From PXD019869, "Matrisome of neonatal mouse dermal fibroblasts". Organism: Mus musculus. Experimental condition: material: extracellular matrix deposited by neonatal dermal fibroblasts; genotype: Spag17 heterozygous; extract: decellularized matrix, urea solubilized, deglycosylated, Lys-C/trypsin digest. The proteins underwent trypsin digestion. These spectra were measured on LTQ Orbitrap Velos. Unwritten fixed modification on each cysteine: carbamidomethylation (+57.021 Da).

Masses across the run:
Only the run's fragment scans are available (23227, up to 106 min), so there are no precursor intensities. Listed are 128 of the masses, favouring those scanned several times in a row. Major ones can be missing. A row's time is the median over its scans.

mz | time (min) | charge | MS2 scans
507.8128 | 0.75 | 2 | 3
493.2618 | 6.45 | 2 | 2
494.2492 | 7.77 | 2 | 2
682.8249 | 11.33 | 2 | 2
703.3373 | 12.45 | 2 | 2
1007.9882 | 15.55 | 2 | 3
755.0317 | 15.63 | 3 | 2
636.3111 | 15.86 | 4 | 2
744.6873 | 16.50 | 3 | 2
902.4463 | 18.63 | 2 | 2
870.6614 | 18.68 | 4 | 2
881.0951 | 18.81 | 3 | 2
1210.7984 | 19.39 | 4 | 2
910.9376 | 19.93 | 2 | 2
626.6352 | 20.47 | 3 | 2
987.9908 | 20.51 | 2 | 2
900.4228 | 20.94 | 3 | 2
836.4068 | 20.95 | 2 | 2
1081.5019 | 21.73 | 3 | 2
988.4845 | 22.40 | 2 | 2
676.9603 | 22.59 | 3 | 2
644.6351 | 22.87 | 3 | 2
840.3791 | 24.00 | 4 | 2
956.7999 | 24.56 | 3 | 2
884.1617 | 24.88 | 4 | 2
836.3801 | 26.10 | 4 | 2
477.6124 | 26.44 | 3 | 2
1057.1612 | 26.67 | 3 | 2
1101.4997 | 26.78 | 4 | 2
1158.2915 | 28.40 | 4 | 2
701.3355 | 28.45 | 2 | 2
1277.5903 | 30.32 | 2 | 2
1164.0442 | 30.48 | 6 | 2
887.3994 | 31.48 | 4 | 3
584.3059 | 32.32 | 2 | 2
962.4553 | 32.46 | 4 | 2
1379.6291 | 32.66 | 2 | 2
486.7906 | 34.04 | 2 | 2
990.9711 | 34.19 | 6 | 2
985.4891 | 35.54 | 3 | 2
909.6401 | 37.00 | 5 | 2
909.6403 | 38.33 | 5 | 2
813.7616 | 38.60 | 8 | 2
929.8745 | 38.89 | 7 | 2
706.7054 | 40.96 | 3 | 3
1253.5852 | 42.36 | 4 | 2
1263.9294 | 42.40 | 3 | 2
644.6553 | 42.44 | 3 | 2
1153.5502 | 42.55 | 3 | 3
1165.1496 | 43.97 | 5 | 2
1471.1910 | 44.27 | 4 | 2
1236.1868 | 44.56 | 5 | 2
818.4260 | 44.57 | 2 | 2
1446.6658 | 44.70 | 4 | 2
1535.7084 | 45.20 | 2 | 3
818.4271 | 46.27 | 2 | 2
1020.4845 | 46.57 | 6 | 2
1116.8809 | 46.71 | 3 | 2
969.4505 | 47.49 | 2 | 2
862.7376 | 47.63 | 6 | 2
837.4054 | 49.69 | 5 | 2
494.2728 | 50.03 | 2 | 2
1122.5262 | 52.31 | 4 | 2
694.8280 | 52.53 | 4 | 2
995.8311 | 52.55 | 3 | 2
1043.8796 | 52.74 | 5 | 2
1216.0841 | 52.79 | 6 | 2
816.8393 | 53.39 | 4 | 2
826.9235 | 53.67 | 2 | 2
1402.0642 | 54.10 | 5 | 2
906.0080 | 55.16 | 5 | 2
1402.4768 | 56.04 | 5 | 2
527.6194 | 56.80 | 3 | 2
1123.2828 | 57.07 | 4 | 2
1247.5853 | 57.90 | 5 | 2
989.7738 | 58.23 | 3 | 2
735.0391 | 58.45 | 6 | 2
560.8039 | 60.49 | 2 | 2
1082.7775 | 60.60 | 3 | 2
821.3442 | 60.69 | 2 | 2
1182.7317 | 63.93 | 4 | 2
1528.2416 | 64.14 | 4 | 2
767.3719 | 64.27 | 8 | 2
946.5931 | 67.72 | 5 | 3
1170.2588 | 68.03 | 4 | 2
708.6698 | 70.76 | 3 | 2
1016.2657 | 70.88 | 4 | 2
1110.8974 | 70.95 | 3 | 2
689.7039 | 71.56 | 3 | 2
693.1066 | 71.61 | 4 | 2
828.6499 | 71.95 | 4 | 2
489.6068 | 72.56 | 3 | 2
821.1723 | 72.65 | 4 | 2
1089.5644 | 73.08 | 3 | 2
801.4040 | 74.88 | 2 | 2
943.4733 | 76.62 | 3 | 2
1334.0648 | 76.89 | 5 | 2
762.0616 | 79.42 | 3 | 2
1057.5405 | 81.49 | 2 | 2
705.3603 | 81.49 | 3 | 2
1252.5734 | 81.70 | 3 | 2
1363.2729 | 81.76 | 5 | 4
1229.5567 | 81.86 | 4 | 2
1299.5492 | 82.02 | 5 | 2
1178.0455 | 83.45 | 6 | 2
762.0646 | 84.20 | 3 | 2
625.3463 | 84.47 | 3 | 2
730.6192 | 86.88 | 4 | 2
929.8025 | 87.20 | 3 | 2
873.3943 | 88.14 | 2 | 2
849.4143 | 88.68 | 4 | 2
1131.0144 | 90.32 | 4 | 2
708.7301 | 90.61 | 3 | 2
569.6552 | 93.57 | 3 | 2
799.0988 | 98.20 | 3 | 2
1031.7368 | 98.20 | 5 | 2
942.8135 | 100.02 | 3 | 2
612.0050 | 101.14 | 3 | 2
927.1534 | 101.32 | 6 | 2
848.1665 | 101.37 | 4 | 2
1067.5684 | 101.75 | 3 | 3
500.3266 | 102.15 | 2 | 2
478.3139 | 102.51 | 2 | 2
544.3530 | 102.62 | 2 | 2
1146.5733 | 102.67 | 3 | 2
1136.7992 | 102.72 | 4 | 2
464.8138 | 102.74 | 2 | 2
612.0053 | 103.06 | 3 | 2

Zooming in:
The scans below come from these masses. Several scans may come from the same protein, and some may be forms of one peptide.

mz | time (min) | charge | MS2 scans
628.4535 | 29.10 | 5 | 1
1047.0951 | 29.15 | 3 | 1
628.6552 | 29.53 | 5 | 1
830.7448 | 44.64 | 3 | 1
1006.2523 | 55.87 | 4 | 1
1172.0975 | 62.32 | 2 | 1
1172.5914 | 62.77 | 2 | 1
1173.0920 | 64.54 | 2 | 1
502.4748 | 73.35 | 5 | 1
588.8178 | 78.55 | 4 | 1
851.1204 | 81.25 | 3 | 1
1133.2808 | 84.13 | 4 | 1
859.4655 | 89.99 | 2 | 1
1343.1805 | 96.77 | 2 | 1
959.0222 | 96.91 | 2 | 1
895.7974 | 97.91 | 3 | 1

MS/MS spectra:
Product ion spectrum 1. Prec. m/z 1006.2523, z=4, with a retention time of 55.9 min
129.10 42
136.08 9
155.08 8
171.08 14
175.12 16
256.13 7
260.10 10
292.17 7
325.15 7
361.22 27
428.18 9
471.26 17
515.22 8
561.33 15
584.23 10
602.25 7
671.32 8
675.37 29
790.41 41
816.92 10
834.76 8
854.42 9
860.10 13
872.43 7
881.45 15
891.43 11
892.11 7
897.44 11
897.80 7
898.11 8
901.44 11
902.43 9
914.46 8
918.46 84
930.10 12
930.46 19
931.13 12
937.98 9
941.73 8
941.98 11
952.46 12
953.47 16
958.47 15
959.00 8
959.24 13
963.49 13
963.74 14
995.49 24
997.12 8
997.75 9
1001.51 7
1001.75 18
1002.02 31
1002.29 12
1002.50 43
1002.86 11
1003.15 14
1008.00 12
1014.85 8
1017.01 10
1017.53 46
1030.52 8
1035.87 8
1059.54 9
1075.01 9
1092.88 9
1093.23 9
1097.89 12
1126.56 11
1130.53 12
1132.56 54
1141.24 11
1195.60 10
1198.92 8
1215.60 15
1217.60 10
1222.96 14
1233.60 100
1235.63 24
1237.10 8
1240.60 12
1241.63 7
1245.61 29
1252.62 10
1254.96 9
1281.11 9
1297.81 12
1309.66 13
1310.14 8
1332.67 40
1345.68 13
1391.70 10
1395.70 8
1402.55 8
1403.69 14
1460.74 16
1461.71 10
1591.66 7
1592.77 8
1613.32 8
Putative IDs:
1. GDSPASSKPVSINYKTEIDKPSQMQVTDVQDNSISVR via the M+1 peak (very likely)
Explained peaks:
y11 1233.60
y8 918.46
y10 1132.56
y9 1017.53
y7 790.41
y12 1332.67
y6 675.37
y22 2+ 1245.61
y3 361.22
b19 2+ 995.49
prec-NH3 4+ 1001.75
int. PASSK 471.26
y13 1460.74
y1 175.12
b23 2+ 1215.60
b17 2+ 881.45
y5 561.33
b14 1403.69
y23 2+ 1309.66
y18-NH3 2+ 1008.00
y17 2+ 952.46
b13 1240.60
y29 3+ 1097.89
b12 1126.56
y8-NH3 901.44
b16 2+ 816.92
b7-H2O 584.23
b18 2+ 937.98
b24 2+ 1281.11
b20 2+ 1059.54
b24 3+ 854.42
b5 428.18
immonium Y 136.08
y22-NH3 2+ 1237.10
b6 515.22
int. PSQMQV 671.32
b7 602.25
int. SPA 256.13
b17-H2O 2+ 872.43
int. YK 292.17
prec-H2O 4+ 1001.51

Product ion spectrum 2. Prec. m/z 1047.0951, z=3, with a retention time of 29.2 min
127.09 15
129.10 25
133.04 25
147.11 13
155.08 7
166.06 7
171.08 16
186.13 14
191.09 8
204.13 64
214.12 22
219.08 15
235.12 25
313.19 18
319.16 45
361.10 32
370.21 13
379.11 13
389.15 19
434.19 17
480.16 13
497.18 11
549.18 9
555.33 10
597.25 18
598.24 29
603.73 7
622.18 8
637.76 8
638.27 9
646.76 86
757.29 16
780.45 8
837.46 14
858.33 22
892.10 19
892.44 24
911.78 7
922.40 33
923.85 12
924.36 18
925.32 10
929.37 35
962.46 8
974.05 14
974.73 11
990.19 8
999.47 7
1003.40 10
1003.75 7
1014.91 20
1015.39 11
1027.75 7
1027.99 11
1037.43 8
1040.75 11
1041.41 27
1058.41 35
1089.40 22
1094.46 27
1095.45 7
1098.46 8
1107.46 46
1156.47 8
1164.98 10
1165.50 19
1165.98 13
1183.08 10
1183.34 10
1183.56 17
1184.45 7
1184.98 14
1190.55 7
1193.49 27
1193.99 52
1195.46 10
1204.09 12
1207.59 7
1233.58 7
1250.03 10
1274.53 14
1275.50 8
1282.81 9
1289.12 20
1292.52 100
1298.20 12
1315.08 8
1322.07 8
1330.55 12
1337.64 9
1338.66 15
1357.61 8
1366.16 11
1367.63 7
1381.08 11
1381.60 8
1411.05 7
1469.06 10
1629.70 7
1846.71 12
Putative IDs:
1. MSCTCLGN[+0.9840]GKGEFKCDPHEATCYDDGK via the M+1 peak (very likely)
Explained peaks:
y11 1292.52
y11 2+ 646.76
y2 204.13
y21 2+ iso1 1193.99
y19 2+ 1107.46
y3 319.16
y8 929.37
y9 1058.41
b3-H2O 361.10
y10 2+ 598.24
y21 2+ 1193.49
immonium C(cam) 133.04
y1-H2O 129.10
int. PH 235.12
y7 858.33
y17 2+ 1014.91
y5 597.25
y4 434.19
y6 757.29
b2 219.08
y21-NH3 2+ 1184.98
y2-H2O 186.13
y1 147.11
b3 379.11
b4 480.16
b16 1846.71
prec-H2O 3+ 1040.75
y10 1195.46
y20 2+ 1164.98
y22 2+ 1250.03
b8 925.32
y11-H2O 2+ 637.76
a2 191.09
y11-NH3 1275.50
y19-H2O 2+ 1098.46
b5-H2O 622.18
y20-NH3 2+ 1156.47

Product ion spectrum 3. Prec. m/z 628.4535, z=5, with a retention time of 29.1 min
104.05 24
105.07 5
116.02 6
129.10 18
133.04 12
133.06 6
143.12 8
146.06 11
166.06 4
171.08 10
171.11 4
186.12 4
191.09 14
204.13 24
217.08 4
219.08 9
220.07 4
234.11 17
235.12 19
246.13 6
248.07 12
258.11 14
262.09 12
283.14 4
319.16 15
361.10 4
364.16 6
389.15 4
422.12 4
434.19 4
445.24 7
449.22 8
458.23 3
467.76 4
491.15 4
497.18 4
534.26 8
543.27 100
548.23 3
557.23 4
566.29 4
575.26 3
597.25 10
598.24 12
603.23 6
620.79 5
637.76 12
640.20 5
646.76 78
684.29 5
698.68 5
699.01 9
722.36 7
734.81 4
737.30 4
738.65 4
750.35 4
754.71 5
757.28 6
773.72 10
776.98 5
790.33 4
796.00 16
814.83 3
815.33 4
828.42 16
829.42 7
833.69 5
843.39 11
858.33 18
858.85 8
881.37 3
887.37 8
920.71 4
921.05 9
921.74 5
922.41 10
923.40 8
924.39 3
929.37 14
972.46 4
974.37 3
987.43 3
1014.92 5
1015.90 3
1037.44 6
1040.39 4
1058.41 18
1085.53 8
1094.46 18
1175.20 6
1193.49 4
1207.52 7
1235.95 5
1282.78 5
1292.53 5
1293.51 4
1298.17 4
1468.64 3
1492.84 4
Putative IDs:
1. MSCTCLGN[+0.9840]GKGEFKCDPHEATCYDDGK (very likely)
Explained peaks:
y11 2+ 646.76
y2 204.13
immonium M 104.05
y1-H2O 129.10
y9 1058.41
y7 858.33
y21 3+ 796.00
y3 319.16
a2 191.09
y8 929.37
y10 2+ 598.24
immonium C(cam) 133.04
y11-H2O 2+ 637.76
y5 597.25
b2 219.08
y24 3+ iso1 921.05
y6 757.28
int. PHE 364.16
y20 3+ 776.98
y22 3+ 833.69
y11 1292.53
y17 2+ 1014.92
y24 3+ 920.71
b19 3+ 737.30
b3-H2O 361.10
y19 3+ 738.65
y4 434.19
y2-H2O 186.12
y9-H2O 1040.39
y21 2+ 1193.49
int. CTC 422.12

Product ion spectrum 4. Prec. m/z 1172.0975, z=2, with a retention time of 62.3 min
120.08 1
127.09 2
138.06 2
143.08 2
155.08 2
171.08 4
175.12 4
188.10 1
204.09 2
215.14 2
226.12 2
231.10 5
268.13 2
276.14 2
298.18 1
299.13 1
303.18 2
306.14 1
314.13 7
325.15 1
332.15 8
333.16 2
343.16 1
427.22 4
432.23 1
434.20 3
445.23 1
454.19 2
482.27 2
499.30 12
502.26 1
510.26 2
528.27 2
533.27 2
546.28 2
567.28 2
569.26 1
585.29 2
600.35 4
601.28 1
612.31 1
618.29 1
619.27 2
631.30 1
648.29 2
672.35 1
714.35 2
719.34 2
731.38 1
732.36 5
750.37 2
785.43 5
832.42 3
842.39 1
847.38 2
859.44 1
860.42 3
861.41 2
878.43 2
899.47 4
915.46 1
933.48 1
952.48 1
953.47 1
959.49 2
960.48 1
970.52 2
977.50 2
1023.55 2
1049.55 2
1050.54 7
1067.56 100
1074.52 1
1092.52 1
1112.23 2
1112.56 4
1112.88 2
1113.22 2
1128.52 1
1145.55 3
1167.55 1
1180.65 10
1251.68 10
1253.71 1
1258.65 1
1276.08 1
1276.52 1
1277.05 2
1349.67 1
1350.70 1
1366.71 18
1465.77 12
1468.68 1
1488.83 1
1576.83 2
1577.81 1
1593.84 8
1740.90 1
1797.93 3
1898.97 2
Putative IDs:
1. TETITGFQVDAIPANGQTPVQR (near certain)
Explained peaks:
y10 1067.56
y13 1366.71
y14 1465.77
y4 499.30
y11 1180.65
y12 1251.68
b3 332.15
y15 1593.84
y10-NH3 1050.54
b3-H2O 314.13
b7-H2O 732.36
b2 231.10
y7 785.43
b4-H2O 427.22
y8 899.47
y1 175.12
y5 600.35
int. TGFQ 434.20
y17 1797.93
b8-H2O 860.42
b11-H2O 1145.55
int. GFQ 333.16
b8 878.43
b6-H2O 585.29
b7 750.37
b9 977.50
y2 303.18
b5-H2O 528.27
b5 546.28
y9 970.52
y18 1898.97
int. TI 215.14
int. FQ 276.14
b9-H2O 959.49
y10-H2O 1049.55
b4 445.23
immonium F 120.08
int. TGF 306.14
b10-H2O 1074.52
int. TPV 298.18
y13-NH3 1349.67
y16 1740.90
int. GFQV 432.23
b10 1092.52
int. QVD 343.16

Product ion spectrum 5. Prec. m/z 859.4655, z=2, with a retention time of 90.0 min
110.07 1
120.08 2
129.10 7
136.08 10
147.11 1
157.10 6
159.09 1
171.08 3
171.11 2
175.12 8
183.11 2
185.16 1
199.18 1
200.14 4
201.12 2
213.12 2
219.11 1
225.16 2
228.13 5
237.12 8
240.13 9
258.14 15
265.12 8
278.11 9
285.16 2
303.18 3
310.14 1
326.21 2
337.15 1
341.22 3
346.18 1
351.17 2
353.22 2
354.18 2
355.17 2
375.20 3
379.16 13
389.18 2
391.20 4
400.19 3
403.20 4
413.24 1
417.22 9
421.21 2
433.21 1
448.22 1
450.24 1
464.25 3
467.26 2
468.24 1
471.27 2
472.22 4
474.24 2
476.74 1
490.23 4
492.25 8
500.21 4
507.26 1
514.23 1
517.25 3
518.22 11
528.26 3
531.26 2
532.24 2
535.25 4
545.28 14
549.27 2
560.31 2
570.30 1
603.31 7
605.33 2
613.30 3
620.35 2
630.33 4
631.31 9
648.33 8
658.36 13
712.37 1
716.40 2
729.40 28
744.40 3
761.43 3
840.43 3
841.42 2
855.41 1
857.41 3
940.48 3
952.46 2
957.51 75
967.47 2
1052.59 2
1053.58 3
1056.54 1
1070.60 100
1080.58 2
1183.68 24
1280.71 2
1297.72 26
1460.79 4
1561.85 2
Putative IDs:
1. GVTYNIIVEALQNQR (near certain)
Explained peaks:
y9 1070.60
y8 957.51
y6 729.40
y11 1297.72
y10 1183.68
b3 258.14
y4 545.28
int. TYN 379.16
y5 658.36
b5-NH3 518.22
immonium Y 136.08
b3-H2O 240.13
b6-NH3 631.31
int. YN 278.11
y3 417.22
y1 175.12
b6 648.33
int. TY-CO 237.12
int. TYNI 492.25
int. TY 265.12
a2 129.10
b2 157.10
int. NI 228.13
y12 1460.79
b4-H2O 403.20
int. YNI 391.20
int. NI-CO 200.14
b6-H2O 630.33
b5 535.25
y2 303.18
y9-NH3 1053.58
y8-NH3 940.48
b5-H2O 517.25
b7 761.43
y3-NH3 400.19
int. NII 341.22
y7-H2O 840.43
b7-NH3 744.40
y4-NH3 528.26
y7-NH3 841.42
b4 421.21
y9-H2O 1052.59
y11-NH3 1280.71
a6 620.35
int. VT 201.12
int. VT-H2O 183.11
a5 507.26
y6-NH3 712.37
int. IVEA 413.24

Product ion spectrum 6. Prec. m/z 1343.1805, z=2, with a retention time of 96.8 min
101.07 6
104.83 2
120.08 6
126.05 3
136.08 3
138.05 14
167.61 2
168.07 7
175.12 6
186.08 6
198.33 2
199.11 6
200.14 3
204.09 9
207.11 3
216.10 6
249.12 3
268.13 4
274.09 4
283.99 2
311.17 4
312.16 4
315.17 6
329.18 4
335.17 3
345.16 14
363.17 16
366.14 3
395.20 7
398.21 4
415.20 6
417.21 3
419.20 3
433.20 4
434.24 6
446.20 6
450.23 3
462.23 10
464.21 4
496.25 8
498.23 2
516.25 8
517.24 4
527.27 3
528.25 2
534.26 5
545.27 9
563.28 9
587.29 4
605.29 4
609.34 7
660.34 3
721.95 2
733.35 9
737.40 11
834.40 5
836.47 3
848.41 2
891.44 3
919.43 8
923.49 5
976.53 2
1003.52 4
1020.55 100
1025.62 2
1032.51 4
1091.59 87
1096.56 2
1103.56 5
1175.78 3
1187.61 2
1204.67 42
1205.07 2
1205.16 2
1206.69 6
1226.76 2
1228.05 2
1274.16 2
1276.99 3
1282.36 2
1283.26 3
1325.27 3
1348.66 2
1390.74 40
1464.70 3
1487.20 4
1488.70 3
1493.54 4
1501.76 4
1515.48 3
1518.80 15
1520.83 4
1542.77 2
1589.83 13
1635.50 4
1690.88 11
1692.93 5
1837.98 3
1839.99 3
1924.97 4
Putative IDs:
1. FSQVTPTSFTAQWIAPSVQLTGYR (near certain)
Explained peaks:
y9 1020.55
y10 1091.59
y11 1204.67
y12 1390.74
b3 363.17
y13 1518.80
b3-H2O 345.16
y14 1589.83
y6 737.40
y15 1690.88
b4 462.23
b5 563.28
b5-H2O 545.27
y4 496.25
y5 609.34
y3 395.20
y1 175.12
int. TP 199.11
immonium F 120.08
int. SQV 315.17
immonium Q 101.07
int. SQ 216.10
int. PTSFT 534.26
y20-H2O 2+ 1103.56
y8 923.49
int. QVT 329.18
y9-NH3 1003.52
int. PTSFTA 605.29
y17 1924.97
int. QVT-H2O 311.17
y13-NH3 1501.76
int. FT 249.12
a3 335.17
y7 836.47
immonium Y 136.08
b6 660.34
y16 1837.98
a2 207.11
b8 848.41

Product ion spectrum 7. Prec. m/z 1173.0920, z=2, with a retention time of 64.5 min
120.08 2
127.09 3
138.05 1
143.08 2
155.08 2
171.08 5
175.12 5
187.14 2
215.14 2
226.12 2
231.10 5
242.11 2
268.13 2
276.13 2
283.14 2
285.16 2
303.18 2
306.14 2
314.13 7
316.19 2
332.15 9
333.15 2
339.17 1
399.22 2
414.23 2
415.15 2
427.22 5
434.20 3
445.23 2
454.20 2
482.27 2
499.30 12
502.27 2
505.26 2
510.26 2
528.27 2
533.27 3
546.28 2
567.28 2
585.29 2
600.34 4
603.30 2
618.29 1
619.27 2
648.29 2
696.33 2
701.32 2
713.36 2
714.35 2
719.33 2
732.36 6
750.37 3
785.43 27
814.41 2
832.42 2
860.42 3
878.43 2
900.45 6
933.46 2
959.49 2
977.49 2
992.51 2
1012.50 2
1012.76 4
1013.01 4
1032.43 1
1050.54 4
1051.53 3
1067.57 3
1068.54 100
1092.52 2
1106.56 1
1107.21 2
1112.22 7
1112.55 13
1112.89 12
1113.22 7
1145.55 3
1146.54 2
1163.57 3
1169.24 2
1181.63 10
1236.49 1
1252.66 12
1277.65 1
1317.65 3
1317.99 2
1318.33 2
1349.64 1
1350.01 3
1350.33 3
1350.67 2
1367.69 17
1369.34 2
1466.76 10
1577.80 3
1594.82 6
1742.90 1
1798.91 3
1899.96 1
Putative IDs:
1. TETITGFQVDAIPAN[+0.9840]GQTPVQR via the M+1 peak (very likely)
Explained peaks:
y10 1068.54
y7 785.43
y13 1367.69
y4 499.30
y12 1252.66
y14 1466.76
y11 1181.63
b3 332.15
b3-H2O 314.13
y15 1594.82
b7-H2O 732.36
y8 900.45
b4-H2O 427.22
b2 231.10
y1 175.12
y5 600.34
y10-H2O 1050.54
y10-NH3 1051.53
int. TGFQ 434.20
b8-H2O 860.42
y15-NH3 1577.80
y17 1798.91
b7 750.37
b11-H2O 1145.55
b5 546.28
y13-NH3 1350.67
int. GFQ 333.15
b9-H2O 959.49
immonium F 120.08
b10 1092.52
b9 977.49
b11-NH3 1146.54
b8 878.43
b5-H2O 528.27
b6-H2O 585.29
y2 303.18
int. TI 215.14
int. TI-CO 187.14
b4 445.23
y4-NH3 482.27
int. TGF 306.14
int. VDAI 399.22
b6 603.30
int. TIT 316.19
int. FQ 276.13
y18 1899.96

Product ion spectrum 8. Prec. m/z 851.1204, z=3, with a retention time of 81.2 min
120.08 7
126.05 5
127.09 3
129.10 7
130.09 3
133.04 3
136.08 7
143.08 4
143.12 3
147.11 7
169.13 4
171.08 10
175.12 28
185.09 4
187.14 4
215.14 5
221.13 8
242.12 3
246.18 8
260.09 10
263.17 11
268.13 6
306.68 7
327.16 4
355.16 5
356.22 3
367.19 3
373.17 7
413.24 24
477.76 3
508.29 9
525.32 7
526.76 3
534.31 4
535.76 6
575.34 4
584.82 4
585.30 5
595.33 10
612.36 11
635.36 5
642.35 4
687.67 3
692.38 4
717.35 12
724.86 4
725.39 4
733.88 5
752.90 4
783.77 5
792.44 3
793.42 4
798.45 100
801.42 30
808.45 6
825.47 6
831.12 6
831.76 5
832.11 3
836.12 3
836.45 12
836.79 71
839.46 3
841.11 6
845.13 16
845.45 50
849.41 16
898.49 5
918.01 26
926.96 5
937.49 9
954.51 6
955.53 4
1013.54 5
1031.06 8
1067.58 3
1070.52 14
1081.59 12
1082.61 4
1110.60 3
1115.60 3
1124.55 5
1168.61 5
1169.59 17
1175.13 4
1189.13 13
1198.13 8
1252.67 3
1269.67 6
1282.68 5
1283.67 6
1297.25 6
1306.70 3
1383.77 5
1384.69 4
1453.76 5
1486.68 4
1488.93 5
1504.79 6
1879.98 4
Putative IDs:
1. [+43.0058]-DTLTSRPAQGVITTLENVSPPRR (toss-up)
Explained peaks:
y22 3+ 798.45
prec-NH3 3+ 845.45
y1 175.12
y17 2+ 918.01
y7 2+ 413.24
b11 1169.59
prec-H2O 3+ 845.13
b10 1070.52
b22 2+ 1189.13
b6 717.35
y20-NH3 2+ 1081.59
y4 2+ 263.17
y5 612.36
b2 260.09
y5-NH3 595.33
y4-NH3 508.29
y8-NH3 937.49
y19-NH3 2+ 1031.06
b3 373.17
y4 525.32
y5 2+ 306.68
y7 825.47
y8 954.51
y7-NH3 808.45
y11 1269.67
b10 2+ 535.76
b14-H2O 2+ 733.88
int. TL 215.14
b11 2+ 585.30
b12 1282.68
y11 2+ 635.36
b3-H2O 355.16
int. TL-CO 187.14
b13 2+ 692.38
int. SP 185.09
y9 2+ 534.31
y10 2+ 584.82
y11-NH3 1252.67
y9 1067.58
b10-H2O 2+ 526.76
y8 2+ 477.76
y6 2+ 356.22

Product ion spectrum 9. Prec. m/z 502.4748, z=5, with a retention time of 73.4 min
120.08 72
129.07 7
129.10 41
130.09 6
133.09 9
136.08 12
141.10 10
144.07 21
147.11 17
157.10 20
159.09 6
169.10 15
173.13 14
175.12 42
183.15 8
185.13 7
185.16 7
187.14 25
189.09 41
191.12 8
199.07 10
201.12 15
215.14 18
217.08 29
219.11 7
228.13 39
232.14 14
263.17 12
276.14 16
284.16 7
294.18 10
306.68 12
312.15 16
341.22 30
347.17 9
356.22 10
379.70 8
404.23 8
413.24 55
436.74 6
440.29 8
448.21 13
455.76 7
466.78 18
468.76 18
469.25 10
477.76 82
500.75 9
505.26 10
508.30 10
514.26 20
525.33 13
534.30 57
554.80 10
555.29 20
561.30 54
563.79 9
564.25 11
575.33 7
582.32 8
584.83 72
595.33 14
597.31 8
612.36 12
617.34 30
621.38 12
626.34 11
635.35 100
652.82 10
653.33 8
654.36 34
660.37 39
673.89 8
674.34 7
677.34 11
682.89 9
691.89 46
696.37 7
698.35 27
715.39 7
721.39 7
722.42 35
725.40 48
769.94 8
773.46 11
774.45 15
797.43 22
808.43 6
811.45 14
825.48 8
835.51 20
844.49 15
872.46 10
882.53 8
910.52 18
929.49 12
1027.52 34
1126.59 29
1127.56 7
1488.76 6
Putative IDs:
1. DTLTSRPAQGVITTLENVSPPRR (near certain)
Explained peaks:
y11 2+ 635.35
y8 2+ 477.76
y10 2+ 584.83
y9 2+ 534.30
y7 2+ 413.24
y12 2+ 691.89
y1 175.12
int. GV-CO 129.10
a2 189.09
b10 1027.52
b11 1126.59
b2 217.08
int. TL-CO 187.14
int. GV 157.10
b10 2+ 514.26
y8-H2O 2+ 468.76
int. TL 215.14
b3-H2O 312.15
int. PA 169.10
y5-NH3 595.33
y4 525.33
y4 2+ 263.17
y5 2+ 306.68
y5 612.36
y11-H2O 2+ 626.34
int. PA-CO 141.10
b11-H2O 2+ 554.80
y6 2+ 356.22
y4-NH3 508.30
b10-H2O 2+ 505.26
b2-H2O 199.07
y8-NH3 2+ 469.25
y12-H2O 2+ 682.89
b11 2+ 563.79
y14 2+ 769.94
int. VSP 284.16
b14 2+ 721.39

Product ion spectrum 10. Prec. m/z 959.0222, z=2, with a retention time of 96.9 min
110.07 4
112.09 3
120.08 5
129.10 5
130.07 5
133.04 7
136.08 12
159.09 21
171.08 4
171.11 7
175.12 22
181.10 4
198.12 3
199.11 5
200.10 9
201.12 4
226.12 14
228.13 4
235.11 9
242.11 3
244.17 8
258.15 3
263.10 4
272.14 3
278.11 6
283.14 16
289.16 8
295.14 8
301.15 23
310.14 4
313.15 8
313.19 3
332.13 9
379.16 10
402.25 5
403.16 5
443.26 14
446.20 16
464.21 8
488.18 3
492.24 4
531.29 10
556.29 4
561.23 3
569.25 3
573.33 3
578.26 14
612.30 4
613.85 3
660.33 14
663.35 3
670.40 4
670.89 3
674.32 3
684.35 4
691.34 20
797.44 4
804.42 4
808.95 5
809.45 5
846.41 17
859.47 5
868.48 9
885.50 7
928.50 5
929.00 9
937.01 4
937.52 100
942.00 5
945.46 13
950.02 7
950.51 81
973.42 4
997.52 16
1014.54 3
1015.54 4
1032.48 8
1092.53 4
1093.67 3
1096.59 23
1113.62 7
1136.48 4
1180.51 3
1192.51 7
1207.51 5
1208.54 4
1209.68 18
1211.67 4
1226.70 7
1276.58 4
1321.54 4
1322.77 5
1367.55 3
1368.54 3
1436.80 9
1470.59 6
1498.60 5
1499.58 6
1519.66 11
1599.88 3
Putative IDs:
1. [+43.0058]-GVTYNIIVEALQNQRR (very likely)
Explained peaks:
prec-NH3 2+ 950.51
y9-NH3 1096.59
b3 301.15
y1 175.12
b6 691.34
y10-NH3 1209.68
b3-H2O 283.14
y8-NH3 997.52
b4-H2O 446.20
b5 578.26
immonium Y 136.08
int. TYN 379.16
b2 200.10
y12-NH3 1436.80
y7-NH3 868.48
b4 464.21
y7 885.50
y10 1226.70
y9 1113.62
prec-H2O 2+ 950.02
int. YN 278.11
y13 2+ iso1 809.45
y14 2+ 859.47
y11-NH3 1322.77
y13 2+ 808.95
y4-NH3 556.29
int. VT 201.12
y6-NH3 797.44
y8 iso1 1015.54
y5-NH3 684.35
b7 804.42
y11 2+ 670.40
int. TYNI 492.24
int. NI 228.13
y10 2+ 613.85
int. ALQ 313.19
b5-NH3 561.23
y8 1014.54
b6-NH3 674.32
y4 573.33
immonium R-NH3 112.09
a6 663.35

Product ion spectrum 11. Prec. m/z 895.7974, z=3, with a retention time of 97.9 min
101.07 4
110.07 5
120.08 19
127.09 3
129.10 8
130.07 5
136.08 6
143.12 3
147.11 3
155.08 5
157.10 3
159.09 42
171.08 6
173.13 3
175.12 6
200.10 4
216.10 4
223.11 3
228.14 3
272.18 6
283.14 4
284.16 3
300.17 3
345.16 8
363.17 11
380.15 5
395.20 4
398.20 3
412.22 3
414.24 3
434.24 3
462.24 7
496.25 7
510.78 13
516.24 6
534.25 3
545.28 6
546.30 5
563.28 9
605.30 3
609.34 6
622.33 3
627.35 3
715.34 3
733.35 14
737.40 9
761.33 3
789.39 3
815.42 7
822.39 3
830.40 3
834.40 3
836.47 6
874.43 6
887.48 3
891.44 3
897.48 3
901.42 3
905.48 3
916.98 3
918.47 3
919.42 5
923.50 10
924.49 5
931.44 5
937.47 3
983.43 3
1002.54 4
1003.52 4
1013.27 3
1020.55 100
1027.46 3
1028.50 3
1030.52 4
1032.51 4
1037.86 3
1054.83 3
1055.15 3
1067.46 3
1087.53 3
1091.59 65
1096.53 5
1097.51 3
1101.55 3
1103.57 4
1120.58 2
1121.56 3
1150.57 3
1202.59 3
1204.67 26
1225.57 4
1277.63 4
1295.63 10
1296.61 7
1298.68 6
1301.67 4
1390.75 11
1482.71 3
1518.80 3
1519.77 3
Same neutral mass as scan 6, at another charge. Recurring here: that scan's y6, y7, y8, y9, y10, y11, y12 and y13.
Putative IDs:
1. FSQVTPTSFTAQWIAPSVQLTGYR (near certain)
Explained peaks:
y9 1020.55
y10 1091.59
immonium W 159.09
y11 1204.67
immonium F 120.08
y9 2+ 510.78
y12 1390.75
b3 363.17
y8 923.50
b12 1295.63
b5 563.28
y6 737.40
b3-H2O 345.16
b4 462.24
y4 496.25
b5-H2O 545.28
y1 175.12
int. WI-CO 272.18
immonium Y 136.08
y5 609.34
y7 836.47
y10 2+ 546.30
b10 1096.53
immonium Q 101.07
y3 395.20
y9-H2O 1002.54
b12-H2O 1277.63
y20-H2O 2+ 1103.57
y9-NH3 1003.52
int. AQ 200.10
int. SQ 216.10
y13 1518.80
b8-H2O 830.40
int. PSVQ 412.22
int. QV 228.14
int. PSV 284.16
int. WI 300.17
int. PTSFT 534.25
a4 434.24
y8-H2O 905.48

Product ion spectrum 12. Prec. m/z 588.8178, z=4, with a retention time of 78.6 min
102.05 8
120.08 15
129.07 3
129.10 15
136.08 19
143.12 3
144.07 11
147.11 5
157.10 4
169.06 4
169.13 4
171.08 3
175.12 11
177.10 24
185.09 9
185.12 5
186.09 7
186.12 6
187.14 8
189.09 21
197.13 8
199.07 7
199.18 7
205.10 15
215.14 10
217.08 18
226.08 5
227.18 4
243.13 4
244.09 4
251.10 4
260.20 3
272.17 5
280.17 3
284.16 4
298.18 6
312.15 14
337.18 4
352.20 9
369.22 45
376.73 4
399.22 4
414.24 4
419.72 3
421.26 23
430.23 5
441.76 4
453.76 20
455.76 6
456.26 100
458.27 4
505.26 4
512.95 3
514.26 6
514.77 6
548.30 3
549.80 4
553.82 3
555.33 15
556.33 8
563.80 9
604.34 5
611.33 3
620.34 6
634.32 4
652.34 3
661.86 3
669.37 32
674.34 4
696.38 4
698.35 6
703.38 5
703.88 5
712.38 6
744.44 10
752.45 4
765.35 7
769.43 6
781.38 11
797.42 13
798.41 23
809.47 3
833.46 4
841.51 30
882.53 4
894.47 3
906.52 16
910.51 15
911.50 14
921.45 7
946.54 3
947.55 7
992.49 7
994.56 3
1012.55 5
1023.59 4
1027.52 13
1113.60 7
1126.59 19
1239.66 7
Relative to scan 9, this peptide measures about 156.10 Da lighter. The peaks in common include that scan's b2, b10, b10 2+, b11, b11 2+ and y1. Moved by the same mass, divided by the ion's charge: that scan's y4 to 369.22 (y3 here), y4 2+ to 185.12 (y3 2+ here), y5 to 456.26 (y4 here).
Putative IDs:
1. DTLTSRPAQGVITTLENVSPPR (near certain)
Explained peaks:
y4 456.26
y3 369.22
y6 669.37
y7 798.41
a2 189.09
b11 1126.59
b2 217.08
int. GV-CO 129.10
y5 555.33
y8 911.50
b3-H2O 312.15
b10 1027.52
y1 175.12
y7-NH3 781.38
int. TL 215.14
y3-NH3 352.20
int. SP 185.09
b11 2+ 563.80
int. TL-H2O 197.13
int. TL-CO 187.14
immonium E 102.05
y10 1113.60
b12 1239.66
b2-H2O 199.07
int. QG 186.09
b14-H2O 2+ 712.38
b12 2+ 620.34
b15-NH3 2+ 769.43
b10 2+ 514.26
y2 272.17
y9 1012.55
y3 2+ 185.12
int. EN-H2O 226.08
int. EN 244.09
int. LE 243.13
int. VSP 284.16
b6 674.34
int. GV 157.10
b10-H2O 2+ 505.26
b12-H2O 2+ 611.33
y10-H2O 2+ 548.30
b13-H2O 2+ 661.86
y8-NH3 894.47
y6-NH3 652.34

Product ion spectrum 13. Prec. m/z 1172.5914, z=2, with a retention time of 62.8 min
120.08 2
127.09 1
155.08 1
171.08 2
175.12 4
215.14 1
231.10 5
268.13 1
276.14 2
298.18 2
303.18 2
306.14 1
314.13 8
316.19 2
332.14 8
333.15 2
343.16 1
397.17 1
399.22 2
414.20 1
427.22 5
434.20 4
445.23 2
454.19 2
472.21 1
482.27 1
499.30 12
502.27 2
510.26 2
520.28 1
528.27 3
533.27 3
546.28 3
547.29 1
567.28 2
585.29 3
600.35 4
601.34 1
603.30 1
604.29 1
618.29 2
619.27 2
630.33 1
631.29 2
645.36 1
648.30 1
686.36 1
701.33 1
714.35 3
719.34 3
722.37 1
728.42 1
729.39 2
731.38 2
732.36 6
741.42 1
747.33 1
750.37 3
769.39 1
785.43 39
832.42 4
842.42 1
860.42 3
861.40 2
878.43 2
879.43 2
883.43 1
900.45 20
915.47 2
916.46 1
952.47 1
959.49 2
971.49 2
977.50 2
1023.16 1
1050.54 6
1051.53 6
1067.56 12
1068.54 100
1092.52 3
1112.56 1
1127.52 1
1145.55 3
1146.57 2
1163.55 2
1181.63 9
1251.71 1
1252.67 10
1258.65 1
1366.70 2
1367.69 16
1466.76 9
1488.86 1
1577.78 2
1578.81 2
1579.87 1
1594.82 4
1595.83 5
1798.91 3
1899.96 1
Against scan 4, the neutral mass is about 0.99 Da heavier. Recurring here: scan 4's b8, b9, b10, y1, y2, y4, y5 and y7. Shifted by that mass: scan 4's y8 to 900.45, y9 to 971.49, y10 to 1068.54, y11 to 1181.63, y12 to 1252.67.
Putative IDs:
1. TETITGFQVDAIPAN[+0.9840]GQTPVQR (near certain)
Explained peaks:
y10 1068.54
y7 785.43
y8 900.45
y13 1367.69
y4 499.30
y12 1252.67
y11 1181.63
y14 1466.76
b3 332.14
b3-H2O 314.13
y10-H2O 1050.54
y10-NH3 1051.53
b7-H2O 732.36
b2 231.10
b4-H2O 427.22
y5 600.35
y15 1594.82
y1 175.12
int. TGFQ 434.20
b11-H2O 1145.55
b6-H2O 585.29
b5-H2O 528.27
b8-H2O 860.42
b7 750.37
b10 1092.52
y17 1798.91
b5 546.28
b11 1163.55
b9-H2O 959.49
int. VDAI 399.22
y2 303.18
b4 445.23
y15-NH3 1577.78
b9 977.50
int. GFQ 333.15
b8 iso1 879.43
b8 878.43
immonium F 120.08
int. TIT 316.19
int. TPV 298.18
y9 971.49
int. FQ 276.14
b8-NH3 861.40
int. TGF 306.14
int. TI 215.14
y18 1899.96
y4-NH3 482.27
y8-NH3 883.43
b6 603.30
a7 722.37
int. QVD 343.16
int. QVDA 414.20

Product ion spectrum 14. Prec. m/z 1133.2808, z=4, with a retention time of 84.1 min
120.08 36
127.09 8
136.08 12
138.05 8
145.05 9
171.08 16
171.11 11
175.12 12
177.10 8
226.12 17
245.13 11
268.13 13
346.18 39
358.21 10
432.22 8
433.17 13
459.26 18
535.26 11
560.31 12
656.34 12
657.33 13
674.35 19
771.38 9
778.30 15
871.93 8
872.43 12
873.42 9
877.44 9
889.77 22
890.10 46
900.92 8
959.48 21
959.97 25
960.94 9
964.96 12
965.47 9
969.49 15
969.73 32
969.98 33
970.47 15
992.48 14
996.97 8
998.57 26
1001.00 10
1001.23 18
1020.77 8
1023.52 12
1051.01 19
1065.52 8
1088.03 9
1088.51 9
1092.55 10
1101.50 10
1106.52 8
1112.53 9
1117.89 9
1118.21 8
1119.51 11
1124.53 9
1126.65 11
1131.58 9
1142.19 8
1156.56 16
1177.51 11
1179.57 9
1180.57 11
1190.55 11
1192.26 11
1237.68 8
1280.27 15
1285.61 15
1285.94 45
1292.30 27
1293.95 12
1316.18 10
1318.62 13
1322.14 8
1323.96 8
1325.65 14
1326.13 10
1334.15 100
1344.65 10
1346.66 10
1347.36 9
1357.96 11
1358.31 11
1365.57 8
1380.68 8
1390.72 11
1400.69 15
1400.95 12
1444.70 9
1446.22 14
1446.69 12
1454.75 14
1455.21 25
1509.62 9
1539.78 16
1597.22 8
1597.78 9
Putative IDs:
1. TPFITNPGYDTEN[+0.9840]GIQLPGTTHQQPSVGQQMIFEEHGFRR via the M+1 peak (toss-up)
2. TPFITNPGYDTEN[+0.9840]GIQ[+0.9840]LPGTTHQQPSVGQQMIFEEHGFRR (long shot)
Explained peaks for the leading candidate:
y23 2+ 1334.15
y23 3+ iso1 890.10
y34 3+ 1285.94
b3 346.18
immonium F 120.08
y23 3+ 889.77
y16 2+ 959.48
b6 674.35
b4 459.26
y27 2+ 1539.78
y22 2+ 1285.61
int. PGYD 433.17
b6-NH3 657.33
b6-H2O 656.34
y1 175.12
immonium Y 136.08
b5 560.31
a2 171.11
int. PFI 358.21
b10-H2O 1088.51
y35 3+ 1323.96
b10 1106.52

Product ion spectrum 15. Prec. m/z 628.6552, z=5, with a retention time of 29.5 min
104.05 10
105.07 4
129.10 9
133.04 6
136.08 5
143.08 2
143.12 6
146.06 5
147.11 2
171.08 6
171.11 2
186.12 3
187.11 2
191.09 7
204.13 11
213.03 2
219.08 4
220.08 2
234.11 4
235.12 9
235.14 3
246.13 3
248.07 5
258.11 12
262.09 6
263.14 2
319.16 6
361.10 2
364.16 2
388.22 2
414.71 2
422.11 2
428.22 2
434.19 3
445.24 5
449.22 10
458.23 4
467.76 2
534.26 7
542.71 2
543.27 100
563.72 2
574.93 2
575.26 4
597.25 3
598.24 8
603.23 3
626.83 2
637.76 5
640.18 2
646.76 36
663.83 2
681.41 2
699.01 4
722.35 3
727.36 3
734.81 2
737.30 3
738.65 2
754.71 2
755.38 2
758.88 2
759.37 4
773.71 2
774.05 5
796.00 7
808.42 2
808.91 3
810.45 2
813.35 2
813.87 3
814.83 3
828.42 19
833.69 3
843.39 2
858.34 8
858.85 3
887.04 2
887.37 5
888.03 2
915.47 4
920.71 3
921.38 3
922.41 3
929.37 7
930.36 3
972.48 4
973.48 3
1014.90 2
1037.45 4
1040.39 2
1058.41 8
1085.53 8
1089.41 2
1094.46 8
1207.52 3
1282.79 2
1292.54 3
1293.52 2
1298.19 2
Putative IDs:
1. MSCTCLGN[+0.9840]GKGEFKCDPHEATCYDDGK via the M+1 peak (likely)
2. MSCTCLGNGKGEFKCDPHEATCYDDGK via the M+2 peak (long shot)
A deamidated peptide is hard to tell from a heavier isotope of the unmodified one.
Explained peaks for the leading candidate:
y11 2+ 646.76
y2 204.13
immonium M 104.05
y1-H2O 129.10
y9 1058.41
y7 858.34
y10 2+ 598.24
a2 191.09
y21 3+ 796.00
y8 929.37
immonium C(cam) 133.04
y3 319.16
immonium Y 136.08
y23 3+ iso1 887.37
y11-H2O 2+ 637.76
b2 219.08
y24 3+ 920.71
y22 3+ 833.69
y4 434.19
y5 597.25
y11 1292.54
y2-H2O 186.12
b19 3+ 737.30
y19 3+ 738.65
y1 147.11
b5 640.18
y2-NH3 187.11
y17 2+ 1014.90
y23 3+ 887.04
int. PHE 364.16
b3-H2O 361.10
int. CTC 422.11
y9-H2O 1040.39

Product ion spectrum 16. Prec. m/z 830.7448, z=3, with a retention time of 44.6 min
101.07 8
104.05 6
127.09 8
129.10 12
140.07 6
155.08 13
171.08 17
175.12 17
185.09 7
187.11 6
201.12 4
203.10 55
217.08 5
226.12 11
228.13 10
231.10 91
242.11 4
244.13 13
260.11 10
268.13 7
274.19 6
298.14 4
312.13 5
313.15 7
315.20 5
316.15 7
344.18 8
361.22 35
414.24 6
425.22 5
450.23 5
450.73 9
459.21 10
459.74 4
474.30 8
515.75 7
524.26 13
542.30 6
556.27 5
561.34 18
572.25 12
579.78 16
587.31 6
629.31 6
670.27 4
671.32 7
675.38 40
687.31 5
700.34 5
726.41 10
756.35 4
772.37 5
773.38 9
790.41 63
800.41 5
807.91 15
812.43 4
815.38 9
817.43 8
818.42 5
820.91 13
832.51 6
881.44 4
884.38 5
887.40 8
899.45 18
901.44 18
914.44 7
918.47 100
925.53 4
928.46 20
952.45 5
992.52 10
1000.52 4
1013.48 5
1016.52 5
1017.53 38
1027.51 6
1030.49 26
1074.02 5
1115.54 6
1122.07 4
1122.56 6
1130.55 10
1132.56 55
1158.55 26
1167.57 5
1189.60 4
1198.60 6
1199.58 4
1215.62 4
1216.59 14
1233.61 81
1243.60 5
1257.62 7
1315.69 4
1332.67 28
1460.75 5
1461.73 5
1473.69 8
Putative IDs:
1. TEIDKPSQMQVTDVQDNSISVR (near certain)
Explained peaks:
y8 918.47
b2 231.10
y11 1233.61
y7 790.41
y10 1132.56
a2 203.10
y6 675.38
y9 1017.53
y3 361.22
y12 1332.67
b10 1158.55
b9 1030.49
b8 899.45
y5 561.34
y8-NH3 901.44
y1 175.12
b10 2+ 579.78
y11-NH3 1216.59
int. DK 244.13
b4 459.21
a10 1130.55
int. QM 260.11
int. QV 228.13
y8-H2O 2+ 450.73
y7-NH3 773.38
y4 474.30
b3 344.18
immonium Q 101.07
b13 1473.69
b11 1257.62
b9 2+ 515.75
int. VTD 316.15
int. PSQ 313.15
b12-NH3 2+ 671.32
int. PS 185.09
b5 587.31
b11 2+ 629.31
y10-NH3 1115.54
y2 274.19
immonium M 104.05
int. SV 187.11
int. TD 217.08
y18 2+ 1016.52
b8 2+ 450.23
y19 2+ 1074.02
b8-H2O 881.44
int. VTD-H2O 298.14
y9-NH3 1000.52
int. VT 201.12
y8 2+ 459.74

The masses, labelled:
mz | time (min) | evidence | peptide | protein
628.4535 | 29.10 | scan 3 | MSCTCLGN[+0.9840]GKGEFKCDPHEATCYDDGK | Fn1
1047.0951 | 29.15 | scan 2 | MSCTCLGN[+0.9840]GKGEFKCDPHEATCYDDGK via the M+1 peak | Fn1
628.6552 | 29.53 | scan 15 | MSCTCLGN[+0.9840]GKGEFKCDPHEATCYDDGK via the M+1 peak (uncertain) | Fn1
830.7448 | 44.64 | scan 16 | TEIDKPSQMQVTDVQDNSISVR | Fn1
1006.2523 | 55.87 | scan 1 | GDSPASSKPVSINYKTEIDKPSQMQVTDVQDNSISVR via the M+1 peak | Fn1
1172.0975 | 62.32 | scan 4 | TETITGFQVDAIPANGQTPVQR | Fn1
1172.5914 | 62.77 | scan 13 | TETITGFQVDAIPAN[+0.9840]GQTPVQR | Fn1
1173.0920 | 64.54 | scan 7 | TETITGFQVDAIPAN[+0.9840]GQTPVQR via the M+1 peak | Fn1
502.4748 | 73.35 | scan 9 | DTLTSRPAQGVITTLENVSPPRR | Fn1
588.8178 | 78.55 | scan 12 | DTLTSRPAQGVITTLENVSPPR | Fn1
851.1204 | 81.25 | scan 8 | [+43.0058]-DTLTSRPAQGVITTLENVSPPRR (only a guess) | Fn1, if the peptide is right
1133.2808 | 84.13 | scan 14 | TPFITNPGYDTEN[+0.9840]GIQLPGTTHQQPSVGQQMIFEEHGFRR via the M+1 peak (only a guess) | Fn1, if the peptide is right
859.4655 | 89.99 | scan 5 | GVTYNIIVEALQNQR | Fn1
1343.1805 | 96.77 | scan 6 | FSQVTPTSFTAQWIAPSVQLTGYR | Fn1
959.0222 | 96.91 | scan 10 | [+43.0058]-GVTYNIIVEALQNQRR | Fn1
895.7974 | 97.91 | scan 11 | FSQVTPTSFTAQWIAPSVQLTGYR | Fn1

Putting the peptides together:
- Scans 1, 2, 3, 4, 5, 6, 7, 9, 10, 11, 12, 13, 15 and 16: 9 peptides of Fibronectin (Fn1, P11276). These scans cover residues 1615-1651, 1820-1843, 1887-1909, 1928-1949, 2255-2270 and 2364-2390 of its 2477 residues. Scans 8 and 14 may belong here too.